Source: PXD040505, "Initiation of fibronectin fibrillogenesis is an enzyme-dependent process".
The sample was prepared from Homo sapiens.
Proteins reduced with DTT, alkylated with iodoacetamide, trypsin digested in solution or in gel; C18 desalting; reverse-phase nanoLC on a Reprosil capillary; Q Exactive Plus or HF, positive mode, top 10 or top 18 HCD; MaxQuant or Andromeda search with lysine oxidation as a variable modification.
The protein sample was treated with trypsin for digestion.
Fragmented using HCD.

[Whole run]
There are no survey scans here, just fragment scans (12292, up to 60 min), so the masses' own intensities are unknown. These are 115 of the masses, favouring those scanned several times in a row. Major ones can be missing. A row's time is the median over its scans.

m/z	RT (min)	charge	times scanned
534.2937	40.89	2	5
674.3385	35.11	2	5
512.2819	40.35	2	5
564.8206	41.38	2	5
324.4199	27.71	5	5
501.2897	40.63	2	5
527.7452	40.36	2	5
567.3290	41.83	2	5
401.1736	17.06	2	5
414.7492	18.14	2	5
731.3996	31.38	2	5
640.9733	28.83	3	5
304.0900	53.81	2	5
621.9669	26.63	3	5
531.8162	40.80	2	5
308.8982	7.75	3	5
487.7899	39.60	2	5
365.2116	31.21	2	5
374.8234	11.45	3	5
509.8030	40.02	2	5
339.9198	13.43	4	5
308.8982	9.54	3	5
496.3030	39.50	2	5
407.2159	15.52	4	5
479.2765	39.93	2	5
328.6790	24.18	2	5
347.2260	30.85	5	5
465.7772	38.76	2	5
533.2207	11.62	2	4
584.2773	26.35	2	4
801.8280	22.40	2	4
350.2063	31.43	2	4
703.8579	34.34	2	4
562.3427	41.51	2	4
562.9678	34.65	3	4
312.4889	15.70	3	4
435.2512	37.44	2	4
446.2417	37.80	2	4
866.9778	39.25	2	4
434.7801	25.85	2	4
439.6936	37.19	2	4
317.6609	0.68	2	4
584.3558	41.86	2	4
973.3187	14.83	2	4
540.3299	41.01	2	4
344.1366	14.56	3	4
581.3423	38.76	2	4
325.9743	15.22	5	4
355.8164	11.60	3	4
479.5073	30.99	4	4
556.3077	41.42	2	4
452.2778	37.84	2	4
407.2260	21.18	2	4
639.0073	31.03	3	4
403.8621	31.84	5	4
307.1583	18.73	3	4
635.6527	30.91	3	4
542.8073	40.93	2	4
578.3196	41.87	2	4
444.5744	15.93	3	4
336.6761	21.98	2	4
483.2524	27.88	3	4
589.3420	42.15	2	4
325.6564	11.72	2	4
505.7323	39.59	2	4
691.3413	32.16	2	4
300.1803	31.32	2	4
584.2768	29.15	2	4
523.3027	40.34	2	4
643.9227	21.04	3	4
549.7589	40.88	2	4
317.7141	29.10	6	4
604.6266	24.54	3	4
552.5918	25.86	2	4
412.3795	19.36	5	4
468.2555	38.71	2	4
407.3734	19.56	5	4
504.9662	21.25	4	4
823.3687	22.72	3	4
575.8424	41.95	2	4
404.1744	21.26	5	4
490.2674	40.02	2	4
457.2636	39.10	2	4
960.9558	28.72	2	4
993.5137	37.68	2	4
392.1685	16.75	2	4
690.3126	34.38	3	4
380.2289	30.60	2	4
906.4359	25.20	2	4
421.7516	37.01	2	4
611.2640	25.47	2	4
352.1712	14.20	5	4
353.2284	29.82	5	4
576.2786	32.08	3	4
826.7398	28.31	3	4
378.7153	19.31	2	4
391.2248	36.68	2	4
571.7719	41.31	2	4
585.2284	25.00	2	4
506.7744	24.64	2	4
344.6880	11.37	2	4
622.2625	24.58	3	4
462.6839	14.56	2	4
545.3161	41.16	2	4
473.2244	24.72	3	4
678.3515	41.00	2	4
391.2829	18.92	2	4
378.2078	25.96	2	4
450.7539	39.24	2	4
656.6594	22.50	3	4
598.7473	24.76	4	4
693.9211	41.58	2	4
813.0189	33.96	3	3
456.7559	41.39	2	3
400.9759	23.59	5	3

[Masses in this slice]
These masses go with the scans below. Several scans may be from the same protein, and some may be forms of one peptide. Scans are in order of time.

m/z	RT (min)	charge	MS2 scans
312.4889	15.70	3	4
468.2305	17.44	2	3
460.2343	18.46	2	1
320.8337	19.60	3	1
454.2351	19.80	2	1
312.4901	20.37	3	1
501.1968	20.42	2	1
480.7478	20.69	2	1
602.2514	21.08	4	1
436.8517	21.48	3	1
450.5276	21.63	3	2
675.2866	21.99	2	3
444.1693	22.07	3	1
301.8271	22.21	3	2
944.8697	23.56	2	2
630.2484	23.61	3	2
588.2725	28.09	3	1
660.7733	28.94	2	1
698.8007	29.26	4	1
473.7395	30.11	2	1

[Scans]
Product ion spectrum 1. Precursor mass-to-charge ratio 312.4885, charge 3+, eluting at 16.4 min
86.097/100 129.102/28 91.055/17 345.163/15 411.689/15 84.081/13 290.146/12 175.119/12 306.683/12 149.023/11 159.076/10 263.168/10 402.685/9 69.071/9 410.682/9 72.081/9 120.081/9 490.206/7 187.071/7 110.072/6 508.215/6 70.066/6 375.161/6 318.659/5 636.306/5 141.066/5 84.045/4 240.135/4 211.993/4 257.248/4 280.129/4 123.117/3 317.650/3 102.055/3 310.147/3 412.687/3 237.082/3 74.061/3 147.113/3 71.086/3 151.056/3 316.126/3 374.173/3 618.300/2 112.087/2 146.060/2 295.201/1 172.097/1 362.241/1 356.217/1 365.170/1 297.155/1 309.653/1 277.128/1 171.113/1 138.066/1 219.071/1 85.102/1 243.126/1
Likeliest peptide: IGEKW(+31.99)DR
Reliability: high, 90%
Runners-up: -
Protein: Fibronectin (FN1, P02751)
Matched peaks:
86.097,Imm-L/I
411.689,y6^2
84.081,Imm-K-NH3
290.146,y2
175.119,y1
159.076,internal GE-CO
402.685,y6-H2O^2
490.206,y3-H2O
187.071,internal GE
508.215,y3
318.659,y4^2
636.306,y4
84.045,Imm-E-H2O
102.055,Imm-E
310.147,y4-NH3^2
374.173,y5-H2O^2
618.300,y4-H2O
112.087,Imm-R-NH3
309.653,y4-H2O^2
171.113,b2

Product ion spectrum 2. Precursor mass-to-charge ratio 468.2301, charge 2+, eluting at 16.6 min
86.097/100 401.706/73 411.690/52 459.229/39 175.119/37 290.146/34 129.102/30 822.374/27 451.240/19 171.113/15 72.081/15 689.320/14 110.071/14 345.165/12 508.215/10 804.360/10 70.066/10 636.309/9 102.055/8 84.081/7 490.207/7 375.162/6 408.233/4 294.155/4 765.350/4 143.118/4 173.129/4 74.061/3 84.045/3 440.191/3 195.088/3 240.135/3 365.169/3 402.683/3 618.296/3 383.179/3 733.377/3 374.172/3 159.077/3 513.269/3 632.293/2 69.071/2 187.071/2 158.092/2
The same neutral mass as scan 1, in a different charge state and at about the same time. The peaks in common include scan 1's b2, y1, y2, y3, y4 and y6^2.
Likeliest peptide: IGEKW(+31.99)DR
Reliability: high, 90%
Runners-up: -
Protein: Fibronectin (FN1, P02751)
Matched peaks:
86.097,Imm-L/I
411.690,y6^2
459.229,parent-H2O^2
175.119,y1
290.146,y2
822.374,y6
171.113,b2
508.215,y3
804.360,y6-H2O
636.309,y4
102.055,Imm-E
84.081,Imm-K-NH3
490.207,y3-H2O
765.350,y5
143.118,a2
84.045,Imm-E-H2O
402.683,y6-H2O^2
618.296,y4-H2O
383.179,y5^2
374.172,y5-H2O^2
159.077,internal GE-CO
187.071,internal GE
158.092,y1-NH3

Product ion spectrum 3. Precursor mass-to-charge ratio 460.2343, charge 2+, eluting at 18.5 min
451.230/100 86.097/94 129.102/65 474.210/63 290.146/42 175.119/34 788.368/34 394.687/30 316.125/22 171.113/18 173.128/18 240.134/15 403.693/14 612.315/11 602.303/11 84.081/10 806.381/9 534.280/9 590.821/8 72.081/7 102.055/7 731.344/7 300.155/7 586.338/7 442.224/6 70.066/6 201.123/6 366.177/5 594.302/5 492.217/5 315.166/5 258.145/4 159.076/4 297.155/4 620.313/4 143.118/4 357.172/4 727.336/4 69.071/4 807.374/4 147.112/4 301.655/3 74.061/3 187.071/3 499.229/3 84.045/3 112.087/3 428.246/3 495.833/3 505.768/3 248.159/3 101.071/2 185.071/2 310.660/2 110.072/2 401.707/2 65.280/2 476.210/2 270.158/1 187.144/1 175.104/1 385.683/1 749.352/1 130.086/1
Against scan 1, this peptide measures about 15.99 Da lighter. Shared peaks include scan 1's b2, y1 and y2. Moved by the same mass, divided by the ion's charge: scan 1's y3 to 492.217, y4 to 620.313, y4^2 to 310.660, y6^2 to 403.693.
Likeliest peptide: IGEKW(+15.99)DR
Reliability: high, 90%
Runners-up: -
Protein: Fibronectin (FN1, P02751)
Matched peaks:
451.230,parent-H2O^2
86.097,Imm-L/I
474.210,y3-H2O
290.146,y2
175.119,y1
788.368,y6-H2O
394.687,y6-H2O^2
171.113,b2
240.134,internal EK-H2O
403.693,y6^2
612.315,b5-H2O
602.303,y4-H2O
84.081,Imm-K-NH3
806.381,y6
102.055,Imm-E
731.344,y5-H2O
300.155,b3
366.177,y5-H2O^2
492.217,y3
315.166,internal GEK
258.145,internal EK
159.076,internal GE-CO
297.155,internal GEK-H2O
620.313,y4
143.118,a2
727.336,b6-H2O
301.655,y4-H2O^2
187.071,internal GE
84.045,Imm-E-H2O
112.087,Imm-R-NH3
428.246,b4
310.660,y4^2
749.352,y5

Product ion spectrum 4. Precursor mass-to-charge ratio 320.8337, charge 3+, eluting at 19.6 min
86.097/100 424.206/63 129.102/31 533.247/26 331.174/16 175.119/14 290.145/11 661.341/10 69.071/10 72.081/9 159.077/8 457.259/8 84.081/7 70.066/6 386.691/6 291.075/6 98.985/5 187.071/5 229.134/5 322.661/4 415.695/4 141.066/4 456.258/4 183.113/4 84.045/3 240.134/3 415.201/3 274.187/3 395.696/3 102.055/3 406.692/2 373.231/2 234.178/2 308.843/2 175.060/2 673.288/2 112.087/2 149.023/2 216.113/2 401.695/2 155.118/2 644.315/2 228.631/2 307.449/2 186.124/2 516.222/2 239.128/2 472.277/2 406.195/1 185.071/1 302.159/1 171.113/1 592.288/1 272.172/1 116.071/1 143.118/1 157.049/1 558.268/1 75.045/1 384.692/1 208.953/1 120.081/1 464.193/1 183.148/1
Likeliest peptide: IGEKWD(+57.02)R
Reliability: low, 40%
Runners-up: -
Protein: Fibronectin (FN1, P02751), if the peptide is right
Matched peaks:
86.097,Imm-L/I
424.206,y6^2
533.247,y3
331.174,y4^2
175.119,y1
661.341,y4
159.077,internal GE-CO
84.081,Imm-K-NH3
386.691,y5-H2O^2
187.071,internal GE
322.661,y4-NH3^2
415.695,y6-NH3^2
84.045,Imm-E-H2O
415.201,y6-H2O^2
395.696,y5^2
102.055,Imm-E
112.087,Imm-R-NH3
644.315,y4-NH3
516.222,y3-NH3
171.113,b2
143.118,a2

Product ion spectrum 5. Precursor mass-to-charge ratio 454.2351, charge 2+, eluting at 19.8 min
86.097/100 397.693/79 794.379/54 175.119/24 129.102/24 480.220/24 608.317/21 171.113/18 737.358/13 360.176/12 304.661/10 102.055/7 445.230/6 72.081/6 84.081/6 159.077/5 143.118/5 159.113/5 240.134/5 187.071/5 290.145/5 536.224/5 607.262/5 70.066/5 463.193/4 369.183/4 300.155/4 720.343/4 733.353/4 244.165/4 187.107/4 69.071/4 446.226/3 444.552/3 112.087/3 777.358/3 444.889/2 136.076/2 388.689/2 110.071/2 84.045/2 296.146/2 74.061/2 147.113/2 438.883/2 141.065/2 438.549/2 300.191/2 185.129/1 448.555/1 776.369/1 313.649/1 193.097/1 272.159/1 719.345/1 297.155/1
Compared with scan 3, this peptide measures about 12.00 Da lighter. The peaks in common include that scan's b2, b3, y1 and y2. Moved by the same mass, divided by the ion's charge: that scan's y3 to 480.220, y4 to 608.317, y4^2 to 304.661, y5 to 737.358, y6 to 794.379.
Likeliest peptide: IGEKW(+3.99)DR
Reliability: high, 90%
Runners-up: -
Protein: Fibronectin (FN1, P02751)
Matched peaks:
86.097,Imm-L/I
397.693,y6^2
794.379,y6
175.119,y1
480.220,y3
608.317,y4
171.113,b2
737.358,y5
360.176,y5-H2O^2
304.661,y4^2
102.055,Imm-E
445.230,parent-H2O^2
84.081,Imm-K-NH3
159.077,internal GE-CO
143.118,a2
187.071,internal GE
290.145,y2
463.193,y3-NH3
369.183,y5^2
300.155,b3
733.353,b6
112.087,Imm-R-NH3
777.358,y6-NH3
388.689,y6-H2O^2
84.045,Imm-E-H2O
296.146,y4-NH3^2
776.369,y6-H2O
272.159,a3
719.345,y5-H2O

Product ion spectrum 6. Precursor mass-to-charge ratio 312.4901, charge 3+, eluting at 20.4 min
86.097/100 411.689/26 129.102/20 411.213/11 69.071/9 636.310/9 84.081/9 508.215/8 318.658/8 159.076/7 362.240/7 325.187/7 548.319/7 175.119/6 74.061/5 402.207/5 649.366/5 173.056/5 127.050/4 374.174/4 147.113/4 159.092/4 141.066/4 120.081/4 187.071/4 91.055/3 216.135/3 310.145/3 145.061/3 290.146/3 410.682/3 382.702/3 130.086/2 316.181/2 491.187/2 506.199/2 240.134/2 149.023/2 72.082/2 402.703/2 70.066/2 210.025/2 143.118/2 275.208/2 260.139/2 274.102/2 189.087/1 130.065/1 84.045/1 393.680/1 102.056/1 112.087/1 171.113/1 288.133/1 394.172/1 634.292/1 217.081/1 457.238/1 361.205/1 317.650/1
Same neutral mass as scan 2, at another charge, but 4 min later. Recurring here: that scan's b2, y1, y2, y3, y4 and y6^2.
Likeliest peptide: IGEKW(+31.99)DR
Reliability: high, 90%
Runners-up: -
Protein: Fibronectin (FN1, P02751)
Matched peaks:
86.097,Imm-L/I
411.689,y6^2
636.310,y4
84.081,Imm-K-NH3
508.215,y3
318.658,y4^2
159.076,internal GE-CO
175.119,y1
374.174,y5-H2O^2
159.092,Imm-W
187.071,internal GE
310.145,y4-NH3^2
290.146,y2
491.187,y3-NH3
143.118,a2
84.045,Imm-E-H2O
102.056,Imm-E
112.087,Imm-R-NH3
171.113,b2

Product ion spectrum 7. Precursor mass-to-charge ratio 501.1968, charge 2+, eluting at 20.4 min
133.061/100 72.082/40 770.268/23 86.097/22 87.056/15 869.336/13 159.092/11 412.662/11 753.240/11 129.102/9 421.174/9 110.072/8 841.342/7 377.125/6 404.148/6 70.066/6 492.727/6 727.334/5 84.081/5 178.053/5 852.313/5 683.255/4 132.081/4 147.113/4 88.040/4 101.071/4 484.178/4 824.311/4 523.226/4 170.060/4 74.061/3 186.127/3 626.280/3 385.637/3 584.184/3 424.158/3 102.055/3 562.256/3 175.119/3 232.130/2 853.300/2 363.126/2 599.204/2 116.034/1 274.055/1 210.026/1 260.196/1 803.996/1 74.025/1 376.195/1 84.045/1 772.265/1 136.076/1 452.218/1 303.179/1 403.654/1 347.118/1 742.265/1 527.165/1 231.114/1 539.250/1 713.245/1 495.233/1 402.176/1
Likeliest peptide: WC(+57.02)HDNGVN
Reliability: very high, 99%
Runners-up: -
Protein: Fibronectin (FN1, P02751)
Matched peaks:
133.061,y1
72.082,Imm-V
770.268,b6
87.056,Imm-N
869.336,b7
159.092,Imm-W
753.240,b6-NH3
110.072,Imm-H
841.342,a7
377.125,b6-NH3^2
852.313,b7-NH3
88.040,Imm-D
484.178,b3
385.637,b6^2
424.158,internal HDNG
232.130,y2
599.204,b4
116.034,y1-NH3
347.118,b2
527.165,internal C(+57.02)HDN
713.245,b5

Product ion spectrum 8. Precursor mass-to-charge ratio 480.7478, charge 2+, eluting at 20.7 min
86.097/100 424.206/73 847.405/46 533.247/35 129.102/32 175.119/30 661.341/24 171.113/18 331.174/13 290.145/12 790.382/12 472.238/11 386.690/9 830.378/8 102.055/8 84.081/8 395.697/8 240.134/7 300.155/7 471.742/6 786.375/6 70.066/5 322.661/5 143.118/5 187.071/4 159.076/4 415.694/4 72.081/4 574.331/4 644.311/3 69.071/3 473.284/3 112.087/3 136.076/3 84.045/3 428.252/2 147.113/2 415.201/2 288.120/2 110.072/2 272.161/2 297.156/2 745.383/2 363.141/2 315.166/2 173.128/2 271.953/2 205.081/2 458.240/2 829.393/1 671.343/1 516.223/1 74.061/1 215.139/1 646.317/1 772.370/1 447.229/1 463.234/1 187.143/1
Likeliest peptide: unassigned

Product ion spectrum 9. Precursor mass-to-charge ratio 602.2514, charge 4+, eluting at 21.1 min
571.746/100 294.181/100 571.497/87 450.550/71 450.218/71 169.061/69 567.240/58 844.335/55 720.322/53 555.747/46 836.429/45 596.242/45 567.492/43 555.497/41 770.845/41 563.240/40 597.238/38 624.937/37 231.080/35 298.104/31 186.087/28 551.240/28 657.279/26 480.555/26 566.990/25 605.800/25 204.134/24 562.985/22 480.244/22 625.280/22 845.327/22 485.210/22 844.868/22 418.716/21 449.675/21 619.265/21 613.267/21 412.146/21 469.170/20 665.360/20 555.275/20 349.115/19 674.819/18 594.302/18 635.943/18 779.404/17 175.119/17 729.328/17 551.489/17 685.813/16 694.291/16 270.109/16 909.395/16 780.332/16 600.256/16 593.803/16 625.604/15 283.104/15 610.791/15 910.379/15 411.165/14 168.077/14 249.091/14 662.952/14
Likeliest peptide: QGENGQM(+57.02)M(+15.99)SC(+57.02)TC(+57.02)LGNGKGEFK
Reliability: moderate, 65%
Runners-up: -
Protein: Fibronectin (FN1, P02751), if the peptide is right
Matched peaks:
294.181,y2
169.061,b2-NH3
720.322,y13-H2O^2
836.429,y8
596.242,b6-H2O
298.104,b3-NH3
186.087,b2
605.800,y11^2
480.244,y4
418.716,y8^2
412.146,b4-NH3
469.170,b5-NH3
665.360,y6
555.275,y10^2
349.115,internal SC(+57.02)T
779.404,y7
729.328,y13^2
685.813,y12^2
411.165,b4-H2O
168.077,b2-H2O

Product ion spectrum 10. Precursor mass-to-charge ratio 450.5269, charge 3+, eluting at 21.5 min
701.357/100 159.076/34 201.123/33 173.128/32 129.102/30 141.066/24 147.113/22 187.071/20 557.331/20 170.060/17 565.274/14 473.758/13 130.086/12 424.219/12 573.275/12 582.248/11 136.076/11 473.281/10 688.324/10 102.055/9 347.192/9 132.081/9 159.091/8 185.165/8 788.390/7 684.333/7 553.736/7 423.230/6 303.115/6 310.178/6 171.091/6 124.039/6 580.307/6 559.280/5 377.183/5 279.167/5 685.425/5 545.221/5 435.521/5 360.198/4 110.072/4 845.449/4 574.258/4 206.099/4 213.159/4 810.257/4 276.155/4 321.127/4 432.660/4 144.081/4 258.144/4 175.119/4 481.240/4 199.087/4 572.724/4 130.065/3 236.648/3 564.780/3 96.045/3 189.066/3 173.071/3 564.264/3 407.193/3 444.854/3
Likeliest peptide: WC(+57.02)H(+57.02)DNGVNYK
Reliability: low, 40%
Runners-up: (+57.02)-WC(+57.02)HDNGVNYK (very low, 15%); WC(+57.02)HD(+57.02)NGVNYK (very low, 15%)
Protein: Fibronectin (FN1, P02751), if the peptide is right
Matched peaks for the leading candidate:
129.102,y1-H2O
147.113,y1
130.086,y1-NH3
424.219,y3
582.248,y9^2
136.076,Imm-Y
159.091,Imm-W
310.178,y2
580.307,y5
110.072,Imm-H
810.257,b6-NH3
407.193,y3-NH3
444.854,parent-NH3^3

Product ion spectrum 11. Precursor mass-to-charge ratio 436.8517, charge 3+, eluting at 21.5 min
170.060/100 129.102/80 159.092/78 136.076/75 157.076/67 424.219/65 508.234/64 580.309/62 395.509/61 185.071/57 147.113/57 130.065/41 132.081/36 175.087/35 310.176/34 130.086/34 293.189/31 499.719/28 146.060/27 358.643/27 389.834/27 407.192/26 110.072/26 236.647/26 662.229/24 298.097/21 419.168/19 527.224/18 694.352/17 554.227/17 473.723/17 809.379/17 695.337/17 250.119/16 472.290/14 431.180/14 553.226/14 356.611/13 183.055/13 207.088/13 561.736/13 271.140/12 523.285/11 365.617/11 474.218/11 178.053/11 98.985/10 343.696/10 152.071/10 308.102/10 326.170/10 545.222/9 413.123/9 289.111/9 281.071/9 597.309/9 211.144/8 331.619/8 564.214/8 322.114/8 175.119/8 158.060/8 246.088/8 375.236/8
Likeliest peptide: W(+15.99)C(+57.02)HDNGVNYK
Reliability: low, 55%
Runners-up: WC(+57.02)H(+15.99)DNGVNYK (very low, 15%)
Protein: Fibronectin (FN1, P02751), if the peptide is right
Matched peaks for the leading candidate:
129.102,y1-H2O
159.092,Imm-W
136.076,Imm-Y
424.219,y3
580.309,y5
147.113,y1
175.087,a1
310.176,y2
130.086,y1-NH3
407.192,y3-NH3
110.072,Imm-H
694.352,y6
473.723,y8^2
809.379,y7
431.180,parent-NH3^3
356.611,b5-NH3^2
271.140,internal NGV
523.285,y4
308.102,b4^2
545.222,y9-NH3^2
413.123,internal C(+57.02)HD

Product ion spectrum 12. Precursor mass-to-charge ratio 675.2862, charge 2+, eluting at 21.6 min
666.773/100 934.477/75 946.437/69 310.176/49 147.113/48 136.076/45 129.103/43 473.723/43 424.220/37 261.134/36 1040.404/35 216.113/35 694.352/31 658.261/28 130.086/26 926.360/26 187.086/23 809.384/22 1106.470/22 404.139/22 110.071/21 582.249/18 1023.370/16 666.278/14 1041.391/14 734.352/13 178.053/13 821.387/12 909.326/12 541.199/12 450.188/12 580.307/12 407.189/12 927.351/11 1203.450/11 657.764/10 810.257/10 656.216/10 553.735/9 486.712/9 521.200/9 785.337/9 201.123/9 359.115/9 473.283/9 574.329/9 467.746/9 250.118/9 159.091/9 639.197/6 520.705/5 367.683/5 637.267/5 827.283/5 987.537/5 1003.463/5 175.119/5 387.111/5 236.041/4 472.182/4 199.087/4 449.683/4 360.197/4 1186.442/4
Likeliest peptide: (+57.02)-WC(+57.02)HDNGVNYK
Reliability: low, 55%
Runners-up: -
Protein: Fibronectin (FN1, P02751), if the peptide is right
Matched peaks:
666.773,parent-NH3^2
946.437,y8
310.176,y2
147.113,y1
136.076,Imm-Y
129.103,y1-H2O
473.723,y8^2
424.220,y3
1040.404,b8
216.113,a1
694.352,y6
130.086,y1-NH3
926.360,b7
809.384,y7
1106.470,y9
404.139,b2
110.071,Imm-H
1023.370,b8-NH3
666.278,parent-H2O^2
909.326,b7-NH3
541.199,b3
580.307,y5
407.189,y3-NH3
1203.450,b9
810.257,b6-NH3
656.216,b4
553.735,y9^2
159.091,Imm-W
520.705,b8^2
827.283,b6
1186.442,b9-NH3

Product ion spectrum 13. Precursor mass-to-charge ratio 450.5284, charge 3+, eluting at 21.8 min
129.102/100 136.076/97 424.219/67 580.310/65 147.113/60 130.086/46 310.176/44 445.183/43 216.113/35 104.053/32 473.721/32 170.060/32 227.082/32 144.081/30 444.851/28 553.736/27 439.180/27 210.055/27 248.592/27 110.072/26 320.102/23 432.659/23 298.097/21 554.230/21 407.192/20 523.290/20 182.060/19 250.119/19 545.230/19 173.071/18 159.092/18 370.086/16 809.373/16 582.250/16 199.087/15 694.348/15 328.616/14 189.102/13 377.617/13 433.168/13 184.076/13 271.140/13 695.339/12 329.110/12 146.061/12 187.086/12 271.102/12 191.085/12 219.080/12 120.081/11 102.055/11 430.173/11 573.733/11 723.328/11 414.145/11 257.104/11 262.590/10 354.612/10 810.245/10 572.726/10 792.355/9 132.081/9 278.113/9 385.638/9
Likeliest peptide: (+57.02)-WC(+57.02)HDNGVNYK
Reliability: moderate, 65%
Runners-up: WC(+57.02)H(+57.02)DNGVNYK (very low, 20%)
Protein: Fibronectin (FN1, P02751)
Matched peaks for the leading candidate:
129.102,y1-H2O
136.076,Imm-Y
424.219,y3
580.310,y5
147.113,y1
130.086,y1-NH3
310.176,y2
445.183,parent-NH3^3 isotope
216.113,a1
473.721,y8^2
444.851,parent-NH3^3
553.736,y9^2
110.072,Imm-H
298.097,internal C(+57.02)H
407.192,y3-NH3
523.290,y4
250.119,internal NY-CO
545.230,y9-NH3^2
159.092,Imm-W
809.373,y7
694.348,y6
328.616,b4^2
271.140,internal NGV
271.102,b3^2
414.145,b6^2
792.355,y7-NH3
278.113,internal NY
385.638,b5^2

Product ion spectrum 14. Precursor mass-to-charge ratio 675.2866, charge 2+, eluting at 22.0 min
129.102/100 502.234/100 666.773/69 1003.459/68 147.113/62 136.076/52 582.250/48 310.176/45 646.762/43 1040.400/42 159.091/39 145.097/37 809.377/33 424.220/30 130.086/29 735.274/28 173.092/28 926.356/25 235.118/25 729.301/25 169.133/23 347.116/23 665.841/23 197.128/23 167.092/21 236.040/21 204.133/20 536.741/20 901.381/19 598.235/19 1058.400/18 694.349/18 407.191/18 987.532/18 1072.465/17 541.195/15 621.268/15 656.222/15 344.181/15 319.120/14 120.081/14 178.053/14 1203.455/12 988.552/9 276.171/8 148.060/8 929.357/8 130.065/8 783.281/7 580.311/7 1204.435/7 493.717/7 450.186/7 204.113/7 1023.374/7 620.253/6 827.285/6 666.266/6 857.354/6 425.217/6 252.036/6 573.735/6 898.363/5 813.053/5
Likeliest peptide: WC(+57.02)H(+57.02)DNGVNYK
Reliability: high, 90%
Runners-up: -
Protein: Fibronectin (FN1, P02751)
Matched peaks:
129.102,y1-H2O
502.234,y8^2
666.773,parent-NH3^2
1003.459,y8
147.113,y1
136.076,Imm-Y
582.250,y9^2
310.176,y2
1040.400,b8
159.091,Imm-W
809.377,y7
424.220,y3
130.086,y1-NH3
926.356,b7
347.116,b2
694.349,y6
407.191,y3-NH3
541.195,b3
656.222,b4
319.120,a2
1203.455,b9
580.311,y5
493.717,y8-NH3^2
1023.374,b8-NH3
827.285,b6
573.735,y9-NH3^2
898.363,a7

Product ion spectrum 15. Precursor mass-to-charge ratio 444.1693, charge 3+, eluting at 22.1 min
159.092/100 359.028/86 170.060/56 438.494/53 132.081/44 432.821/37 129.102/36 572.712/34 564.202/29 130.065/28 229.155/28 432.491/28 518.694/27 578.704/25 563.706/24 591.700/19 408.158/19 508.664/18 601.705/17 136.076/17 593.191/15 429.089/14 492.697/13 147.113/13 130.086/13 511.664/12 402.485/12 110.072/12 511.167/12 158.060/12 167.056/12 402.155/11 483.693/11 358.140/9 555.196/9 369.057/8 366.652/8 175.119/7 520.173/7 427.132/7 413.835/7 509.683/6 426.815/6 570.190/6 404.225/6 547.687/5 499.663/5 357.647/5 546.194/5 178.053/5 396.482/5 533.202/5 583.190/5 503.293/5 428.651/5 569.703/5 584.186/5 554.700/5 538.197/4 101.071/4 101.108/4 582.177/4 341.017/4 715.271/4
Likeliest peptide: WC(+57.02)HDNGVNYK + a calcium ion in place of two protons (+37.947 Da) (site open)
Reliability: low, 40%
Runners-up: -
Protein: Fibronectin (FN1, P02751), if the peptide is right
Matched peaks:
159.092,Imm-W
438.494,parent-NH3^3
129.102,y1-H2O
572.712,y9^2
564.202,y9-NH3^2
563.706,y9-H2O^2
136.076,Imm-Y
492.697,y8^2
147.113,y1
130.086,y1-NH3
511.664,b8^2 isotope
110.072,Imm-H
511.167,b8^2
483.693,y8-H2O^2
584.186,b9-NH3^2
101.108,Imm-K

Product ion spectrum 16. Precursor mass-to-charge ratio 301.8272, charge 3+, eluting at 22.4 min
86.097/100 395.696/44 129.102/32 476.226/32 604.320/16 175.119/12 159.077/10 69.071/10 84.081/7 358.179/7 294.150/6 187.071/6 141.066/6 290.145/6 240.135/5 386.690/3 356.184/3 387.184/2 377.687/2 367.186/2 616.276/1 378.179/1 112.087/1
Compared with scan 5, this peptide measures about 4.00 Da lighter. Shared peaks include scan 5's y1 and y2. Shifted by that mass, divided by the ion's charge: that scan's y3 to 476.226, y4 to 604.320, y5^2 to 367.186, y6^2 to 395.696.
Likeliest peptide: IGEKWDR
Reliability: very high, 99%
Runners-up: -
Protein: Fibronectin (FN1, P02751)
Matched peaks:
86.097,Imm-L/I
395.696,y6^2
476.226,y3
604.320,y4
175.119,y1
159.077,internal GE-CO
84.081,Imm-K-NH3
358.179,y5-H2O^2
294.150,y4-NH3^2
187.071,internal GE
290.145,y2
386.690,y6-H2O^2
387.184,y6-NH3^2
367.186,y5^2
112.087,Imm-R-NH3

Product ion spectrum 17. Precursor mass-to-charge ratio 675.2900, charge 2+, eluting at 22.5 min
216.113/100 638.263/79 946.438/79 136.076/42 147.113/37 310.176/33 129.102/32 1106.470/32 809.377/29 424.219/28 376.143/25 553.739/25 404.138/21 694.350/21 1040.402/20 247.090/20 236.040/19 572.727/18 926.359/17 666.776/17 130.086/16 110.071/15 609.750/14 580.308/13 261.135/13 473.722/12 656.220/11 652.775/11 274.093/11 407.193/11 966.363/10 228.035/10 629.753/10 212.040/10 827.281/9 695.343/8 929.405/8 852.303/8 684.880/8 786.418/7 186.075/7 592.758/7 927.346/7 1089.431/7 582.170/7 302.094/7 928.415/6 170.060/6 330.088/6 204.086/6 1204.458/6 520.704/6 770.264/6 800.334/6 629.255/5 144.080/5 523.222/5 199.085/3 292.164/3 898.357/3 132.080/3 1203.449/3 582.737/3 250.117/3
Same precursor as scan 14 and at about the same time. A modification may sit on another residue here, which would move the fragments between the two sites. The peaks in common include that scan's b8, b9, y1, y2, y3, y5, y6 and y7.
Likeliest peptide: (+57.02)-WC(+57.02)HDNGVNYK
Reliability: high, 85%
Runners-up: -
Protein: Fibronectin (FN1, P02751)
Matched peaks:
216.113,a1
946.438,y8
136.076,Imm-Y
147.113,y1
310.176,y2
129.102,y1-H2O
1106.470,y9
809.377,y7
424.219,y3
376.143,a2
553.739,y9^2
404.138,b2
694.350,y6
1040.402,b8
926.359,b7
666.776,parent-NH3^2
130.086,y1-NH3
110.071,Imm-H
580.308,y5
473.722,y8^2
656.220,b4
407.193,y3-NH3
827.281,b6
929.405,y8-NH3
1089.431,y9-NH3
928.415,y8-H2O
520.704,b8^2
770.264,b5
292.164,y2-H2O
898.357,a7
1203.449,b9

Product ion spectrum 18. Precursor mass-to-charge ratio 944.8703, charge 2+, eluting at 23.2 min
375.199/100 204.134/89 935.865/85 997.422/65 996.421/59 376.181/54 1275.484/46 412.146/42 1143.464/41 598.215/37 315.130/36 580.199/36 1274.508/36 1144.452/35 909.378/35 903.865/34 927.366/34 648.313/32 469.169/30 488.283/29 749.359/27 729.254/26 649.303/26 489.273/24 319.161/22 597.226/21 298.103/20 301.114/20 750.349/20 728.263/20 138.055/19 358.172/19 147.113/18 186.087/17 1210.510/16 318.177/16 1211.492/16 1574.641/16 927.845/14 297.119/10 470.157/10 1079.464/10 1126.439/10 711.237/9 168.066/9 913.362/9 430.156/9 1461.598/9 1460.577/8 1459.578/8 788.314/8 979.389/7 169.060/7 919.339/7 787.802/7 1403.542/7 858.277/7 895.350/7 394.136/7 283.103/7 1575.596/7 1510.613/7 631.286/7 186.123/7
Likeliest peptide: QGEN(+0.98)GQMM(+15.99)SC(+57.02)TC(+57.02)LGNGK
Reliability: very high, 98%
Runners-up: -
Protein: Fibronectin (FN1, P02751)
Matched peaks:
375.199,y4
204.134,y2
935.865,parent-H2O^2
997.422,y9 isotope
996.421,y9
412.146,b4-H2O
1143.464,y10
598.215,b6-NH3
315.130,b3
1274.508,y11
648.313,y6
469.169,b5-H2O
488.283,y5
749.359,y7
729.254,b7-NH3
597.226,b6-H2O
298.103,b3-NH3
301.114,internal N(+0.98)GQ
728.263,b7-H2O
358.172,y4-NH3
147.113,y1
186.087,b2
318.177,y3
297.119,b3-H2O
470.157,b5-NH3
1079.464,y10-CH4SO
1126.439,y10-NH3
430.156,b4
1460.577,y13 isotope
1459.578,y13
979.389,y9-NH3
169.060,b2-NH3
787.802,y14^2
1510.613,y14-CH4SO
631.286,y6-NH3
186.123,y2-H2O

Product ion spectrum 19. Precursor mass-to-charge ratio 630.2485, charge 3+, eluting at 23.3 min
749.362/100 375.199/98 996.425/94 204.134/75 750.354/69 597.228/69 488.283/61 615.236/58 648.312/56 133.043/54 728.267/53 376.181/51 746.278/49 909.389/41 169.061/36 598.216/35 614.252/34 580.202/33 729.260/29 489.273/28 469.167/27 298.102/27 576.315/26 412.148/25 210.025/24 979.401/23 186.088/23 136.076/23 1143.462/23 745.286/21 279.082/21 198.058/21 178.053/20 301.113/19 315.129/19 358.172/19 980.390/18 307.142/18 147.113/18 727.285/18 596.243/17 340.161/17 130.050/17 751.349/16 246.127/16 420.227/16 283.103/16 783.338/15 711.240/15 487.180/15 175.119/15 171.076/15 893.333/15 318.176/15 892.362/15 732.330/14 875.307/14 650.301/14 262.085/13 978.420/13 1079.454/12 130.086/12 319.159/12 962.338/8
The same neutral mass as scan 18, at another charge and at about the same time. Shared peaks include that scan's y2, y3, y4, y5, y6, y7, y9 and y10.
Likeliest peptide: QGEN(+0.98)GQMM(+15.99)SC(+57.02)TC(+57.02)LGNGK
Reliability: moderate, 80%
Runners-up: QGENGQMM(+15.99)SC(+57.02)TC(+57.02)LGNGK as its M+1 isotope (very low, 5%)
Protein: Fibronectin (FN1, P02751)
Matched peaks for the leading candidate:
749.362,y7
375.199,y4
996.425,y9
204.134,y2
597.228,b6-H2O
488.283,y5
615.236,b6
648.312,y6
133.043,Imm-C(cam)
728.267,b7-H2O
746.278,b7
909.389,y8
169.061,b2-NH3
598.216,b6-NH3
729.260,b7-NH3
469.167,b5-H2O
298.102,b3-NH3
412.148,b4-H2O
979.401,y9-NH3
186.088,b2
1143.462,y10
279.082,internal MM(+15.99)
301.113,internal N(+0.98)GQ
315.129,b3
358.172,y4-NH3
147.113,y1
487.180,b5
318.176,y3
892.362,y8-NH3
732.330,y7-NH3
875.307,b8-H2O
262.085,internal C(+57.02)T
978.420,y9-H2O
1079.454,y10-CH4SO
130.086,y1-NH3
962.338,b9-H2O

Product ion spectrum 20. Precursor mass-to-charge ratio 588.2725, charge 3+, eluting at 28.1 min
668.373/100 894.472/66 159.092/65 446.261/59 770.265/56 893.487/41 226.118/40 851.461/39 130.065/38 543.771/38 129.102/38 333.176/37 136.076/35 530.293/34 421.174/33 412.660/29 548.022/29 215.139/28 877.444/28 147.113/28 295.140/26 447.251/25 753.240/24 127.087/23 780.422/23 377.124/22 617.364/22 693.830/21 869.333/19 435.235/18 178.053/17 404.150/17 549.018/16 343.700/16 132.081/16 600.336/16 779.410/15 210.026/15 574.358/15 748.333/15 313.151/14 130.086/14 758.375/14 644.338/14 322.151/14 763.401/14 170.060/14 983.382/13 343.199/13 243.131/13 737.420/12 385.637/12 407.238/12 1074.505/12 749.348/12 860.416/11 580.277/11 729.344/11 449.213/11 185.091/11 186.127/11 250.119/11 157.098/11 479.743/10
Compared with scan 7, this peptide measures about 761.42 Da heavier. Shared peaks include that scan's b6, b6^2 and b7. Moved by the same mass: that scan's y1 to 894.472 (y7 here).
Likeliest peptide: WC(+57.02)HDNGVNYK(+43.01)IGEK
Reliability: high, 90%
Runners-up: -
Protein: Fibronectin (FN1, P02751)
Matched peaks:
894.472,y7
159.092,Imm-W
446.261,y4
770.265,b6
129.102,y1-H2O
333.176,y3
136.076,Imm-Y
877.444,y7-NH3
147.113,y1
753.240,b6-NH3
780.422,y6
377.124,b6-NH3^2
617.364,y5
869.333,b7
600.336,y5-NH3
130.086,y1-NH3
763.401,y6-NH3
983.382,b8
385.637,b6^2
449.213,internal NYK(+43.01)

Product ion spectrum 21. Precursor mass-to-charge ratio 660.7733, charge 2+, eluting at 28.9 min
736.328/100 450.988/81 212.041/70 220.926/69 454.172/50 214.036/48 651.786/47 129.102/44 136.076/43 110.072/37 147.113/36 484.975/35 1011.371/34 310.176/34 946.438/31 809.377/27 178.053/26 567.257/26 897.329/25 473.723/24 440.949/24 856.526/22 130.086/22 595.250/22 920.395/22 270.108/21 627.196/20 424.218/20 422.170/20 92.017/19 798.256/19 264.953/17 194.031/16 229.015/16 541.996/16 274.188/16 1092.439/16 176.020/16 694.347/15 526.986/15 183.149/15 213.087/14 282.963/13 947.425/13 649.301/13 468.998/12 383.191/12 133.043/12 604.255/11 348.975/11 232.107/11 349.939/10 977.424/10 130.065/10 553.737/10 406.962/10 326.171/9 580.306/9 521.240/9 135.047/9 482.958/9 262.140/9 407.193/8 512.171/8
Against scan 14, the neutral mass is about 29.03 Da lighter. Recurring here: scan 14's y1, y2, y3, y5, y6 and y7. Shifted by that mass: scan 14's b3 to 512.171, b4 to 627.196, b6 to 798.256, b7 to 897.329, b8 to 1011.371.
Likeliest peptide: (+27.99)-WC(+57.02)HDNGVNYK
Reliability: high, 90%
Runners-up: -
Protein: Fibronectin (FN1, P02751)
Matched peaks:
129.102,y1-H2O
136.076,Imm-Y
110.072,Imm-H
147.113,y1
1011.371,b8
310.176,y2
946.438,y8
809.377,y7
897.329,b7
473.723,y8^2
130.086,y1-NH3
627.196,b4
424.218,y3
798.256,b6
694.347,y6
133.043,Imm-C(cam)
553.737,y9^2
580.306,y5
407.193,y3-NH3
512.171,b3

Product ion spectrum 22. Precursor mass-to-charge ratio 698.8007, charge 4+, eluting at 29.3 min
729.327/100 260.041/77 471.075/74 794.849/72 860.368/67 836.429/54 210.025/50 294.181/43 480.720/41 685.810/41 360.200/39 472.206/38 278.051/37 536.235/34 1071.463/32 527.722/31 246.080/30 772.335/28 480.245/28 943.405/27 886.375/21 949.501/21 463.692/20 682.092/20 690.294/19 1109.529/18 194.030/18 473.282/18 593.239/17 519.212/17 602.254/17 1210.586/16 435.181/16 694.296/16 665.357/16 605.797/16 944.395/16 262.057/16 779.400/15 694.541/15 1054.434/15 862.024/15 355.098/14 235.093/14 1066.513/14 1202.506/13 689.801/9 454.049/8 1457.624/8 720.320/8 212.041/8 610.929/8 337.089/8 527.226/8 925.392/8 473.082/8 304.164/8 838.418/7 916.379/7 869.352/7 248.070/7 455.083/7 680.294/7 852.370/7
Likeliest peptide: WDRQGENGQMMSC(+57.02)TC(+57.02)LGNGKGEFK as its M+2 isotope
Reliability: very high, 99%
Runners-up: -
Protein: Fibronectin (FN1, P02751)
Matched peaks:
729.327,y13^2
794.849,y14^2
860.368,y15^2
836.429,y8
294.181,y2
685.810,y12^2
472.206,b8^2
536.235,b9^2
1071.463,b9
527.722,b9-NH3^2
772.335,b6
480.245,y4
943.405,b8
886.375,b7
949.501,y9
463.692,b8-NH3^2
1109.529,y10
593.239,b10-NH3^2
1210.586,y11
435.181,b7-NH3^2
665.357,y6
605.797,y11^2
944.395,y17-NH3^2
779.400,y7
1054.434,b9-NH3
1202.506,b10
1457.624,y13
720.320,y13-H2O^2
527.226,b9-H2O^2
925.392,b8-H2O
869.352,b7-NH3
248.070,internal SC(+57.02)

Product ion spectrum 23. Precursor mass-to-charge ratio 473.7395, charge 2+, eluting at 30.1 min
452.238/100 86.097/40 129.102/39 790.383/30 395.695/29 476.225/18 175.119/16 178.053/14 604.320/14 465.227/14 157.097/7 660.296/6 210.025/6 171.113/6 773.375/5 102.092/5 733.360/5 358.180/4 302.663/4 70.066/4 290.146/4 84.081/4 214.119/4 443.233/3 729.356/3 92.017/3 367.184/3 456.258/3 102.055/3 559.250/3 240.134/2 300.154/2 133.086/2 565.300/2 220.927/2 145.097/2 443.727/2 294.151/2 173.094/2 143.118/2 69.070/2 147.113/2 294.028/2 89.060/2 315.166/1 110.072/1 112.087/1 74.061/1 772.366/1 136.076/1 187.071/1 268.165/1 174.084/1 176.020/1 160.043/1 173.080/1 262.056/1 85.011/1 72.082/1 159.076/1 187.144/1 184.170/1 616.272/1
Compared with scan 16, this peptide measures about 43.00 Da heavier. Shared peaks include scan 16's y1, y2, y3, y4, y5^2 and y6^2.
Likeliest peptide: (+43.01)-IGEKWDR
Reliability: high, 85%
Runners-up: -
Protein: Fibronectin (FN1, P02751)
Matched peaks:
86.097,Imm-L/I
129.102,a1
790.383,y6
395.695,y6^2
476.225,y3
175.119,y1
604.320,y4
465.227,parent-NH3^2
157.097,b1
733.360,y5
358.180,y5-H2O^2
302.663,y4^2
290.146,y2
84.081,Imm-K-NH3
214.119,b2
367.184,y5^2
102.055,Imm-E
559.250,internal EKWD
294.151,y4-NH3^2
315.166,a3
112.087,Imm-R-NH3
772.366,b6
187.071,internal GE
159.076,internal GE-CO

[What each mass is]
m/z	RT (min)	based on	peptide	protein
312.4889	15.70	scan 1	IGEKW(+31.99)DR	FN1
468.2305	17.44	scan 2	IGEKW(+31.99)DR	FN1
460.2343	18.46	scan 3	IGEKW(+15.99)DR	FN1
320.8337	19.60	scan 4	IGEKWD(+57.02)R (only a guess)	FN1, if the peptide is right
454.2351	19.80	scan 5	IGEKW(+3.99)DR	FN1
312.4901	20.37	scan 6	IGEKW(+31.99)DR	FN1
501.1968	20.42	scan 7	WC(+57.02)HDNGVN	FN1
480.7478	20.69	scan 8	unknown	-
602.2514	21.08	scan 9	QGENGQM(+57.02)M(+15.99)SC(+57.02)TC(+57.02)LGNGKGEFK (uncertain)	FN1, if the peptide is right
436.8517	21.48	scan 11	W(+15.99)C(+57.02)HDNGVNYK (uncertain)	FN1, if the peptide is right
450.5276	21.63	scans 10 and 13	(+57.02)-WC(+57.02)HDNGVNYK (site uncertain)	FN1
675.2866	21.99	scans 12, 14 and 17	WC(+57.02)H(+57.02)DNGVNYK	FN1
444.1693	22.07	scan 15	WC(+57.02)HDNGVNYK with a calcium ion in place of two protons (+37.947 Da); the site is not settled (only a guess)	FN1, if the peptide is right
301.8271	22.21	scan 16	IGEKWDR	FN1
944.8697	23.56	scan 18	QGEN(+0.98)GQMM(+15.99)SC(+57.02)TC(+57.02)LGNGK	FN1
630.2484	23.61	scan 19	QGEN(+0.98)GQMM(+15.99)SC(+57.02)TC(+57.02)LGNGK (uncertain)	FN1
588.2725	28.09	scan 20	WC(+57.02)HDNGVNYK(+43.01)IGEK	FN1
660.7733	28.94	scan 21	(+27.99)-WC(+57.02)HDNGVNYK	FN1
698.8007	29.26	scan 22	WDRQGENGQMMSC(+57.02)TC(+57.02)LGNGKGEFK as its M+2 isotope	FN1
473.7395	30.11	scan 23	(+43.01)-IGEKWDR	FN1

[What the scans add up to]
- Scans 1, 2, 3, 5, 6, 7, 13, 14, 16, 17, 18, 19, 20, 21, 22 and 23: 6 peptides of Fibronectin (FN1, P02751). These scans cover residues 2341-2378 of its 2477 residues. Scans 4, 9, 10, 11, 12 and 15 may belong here too.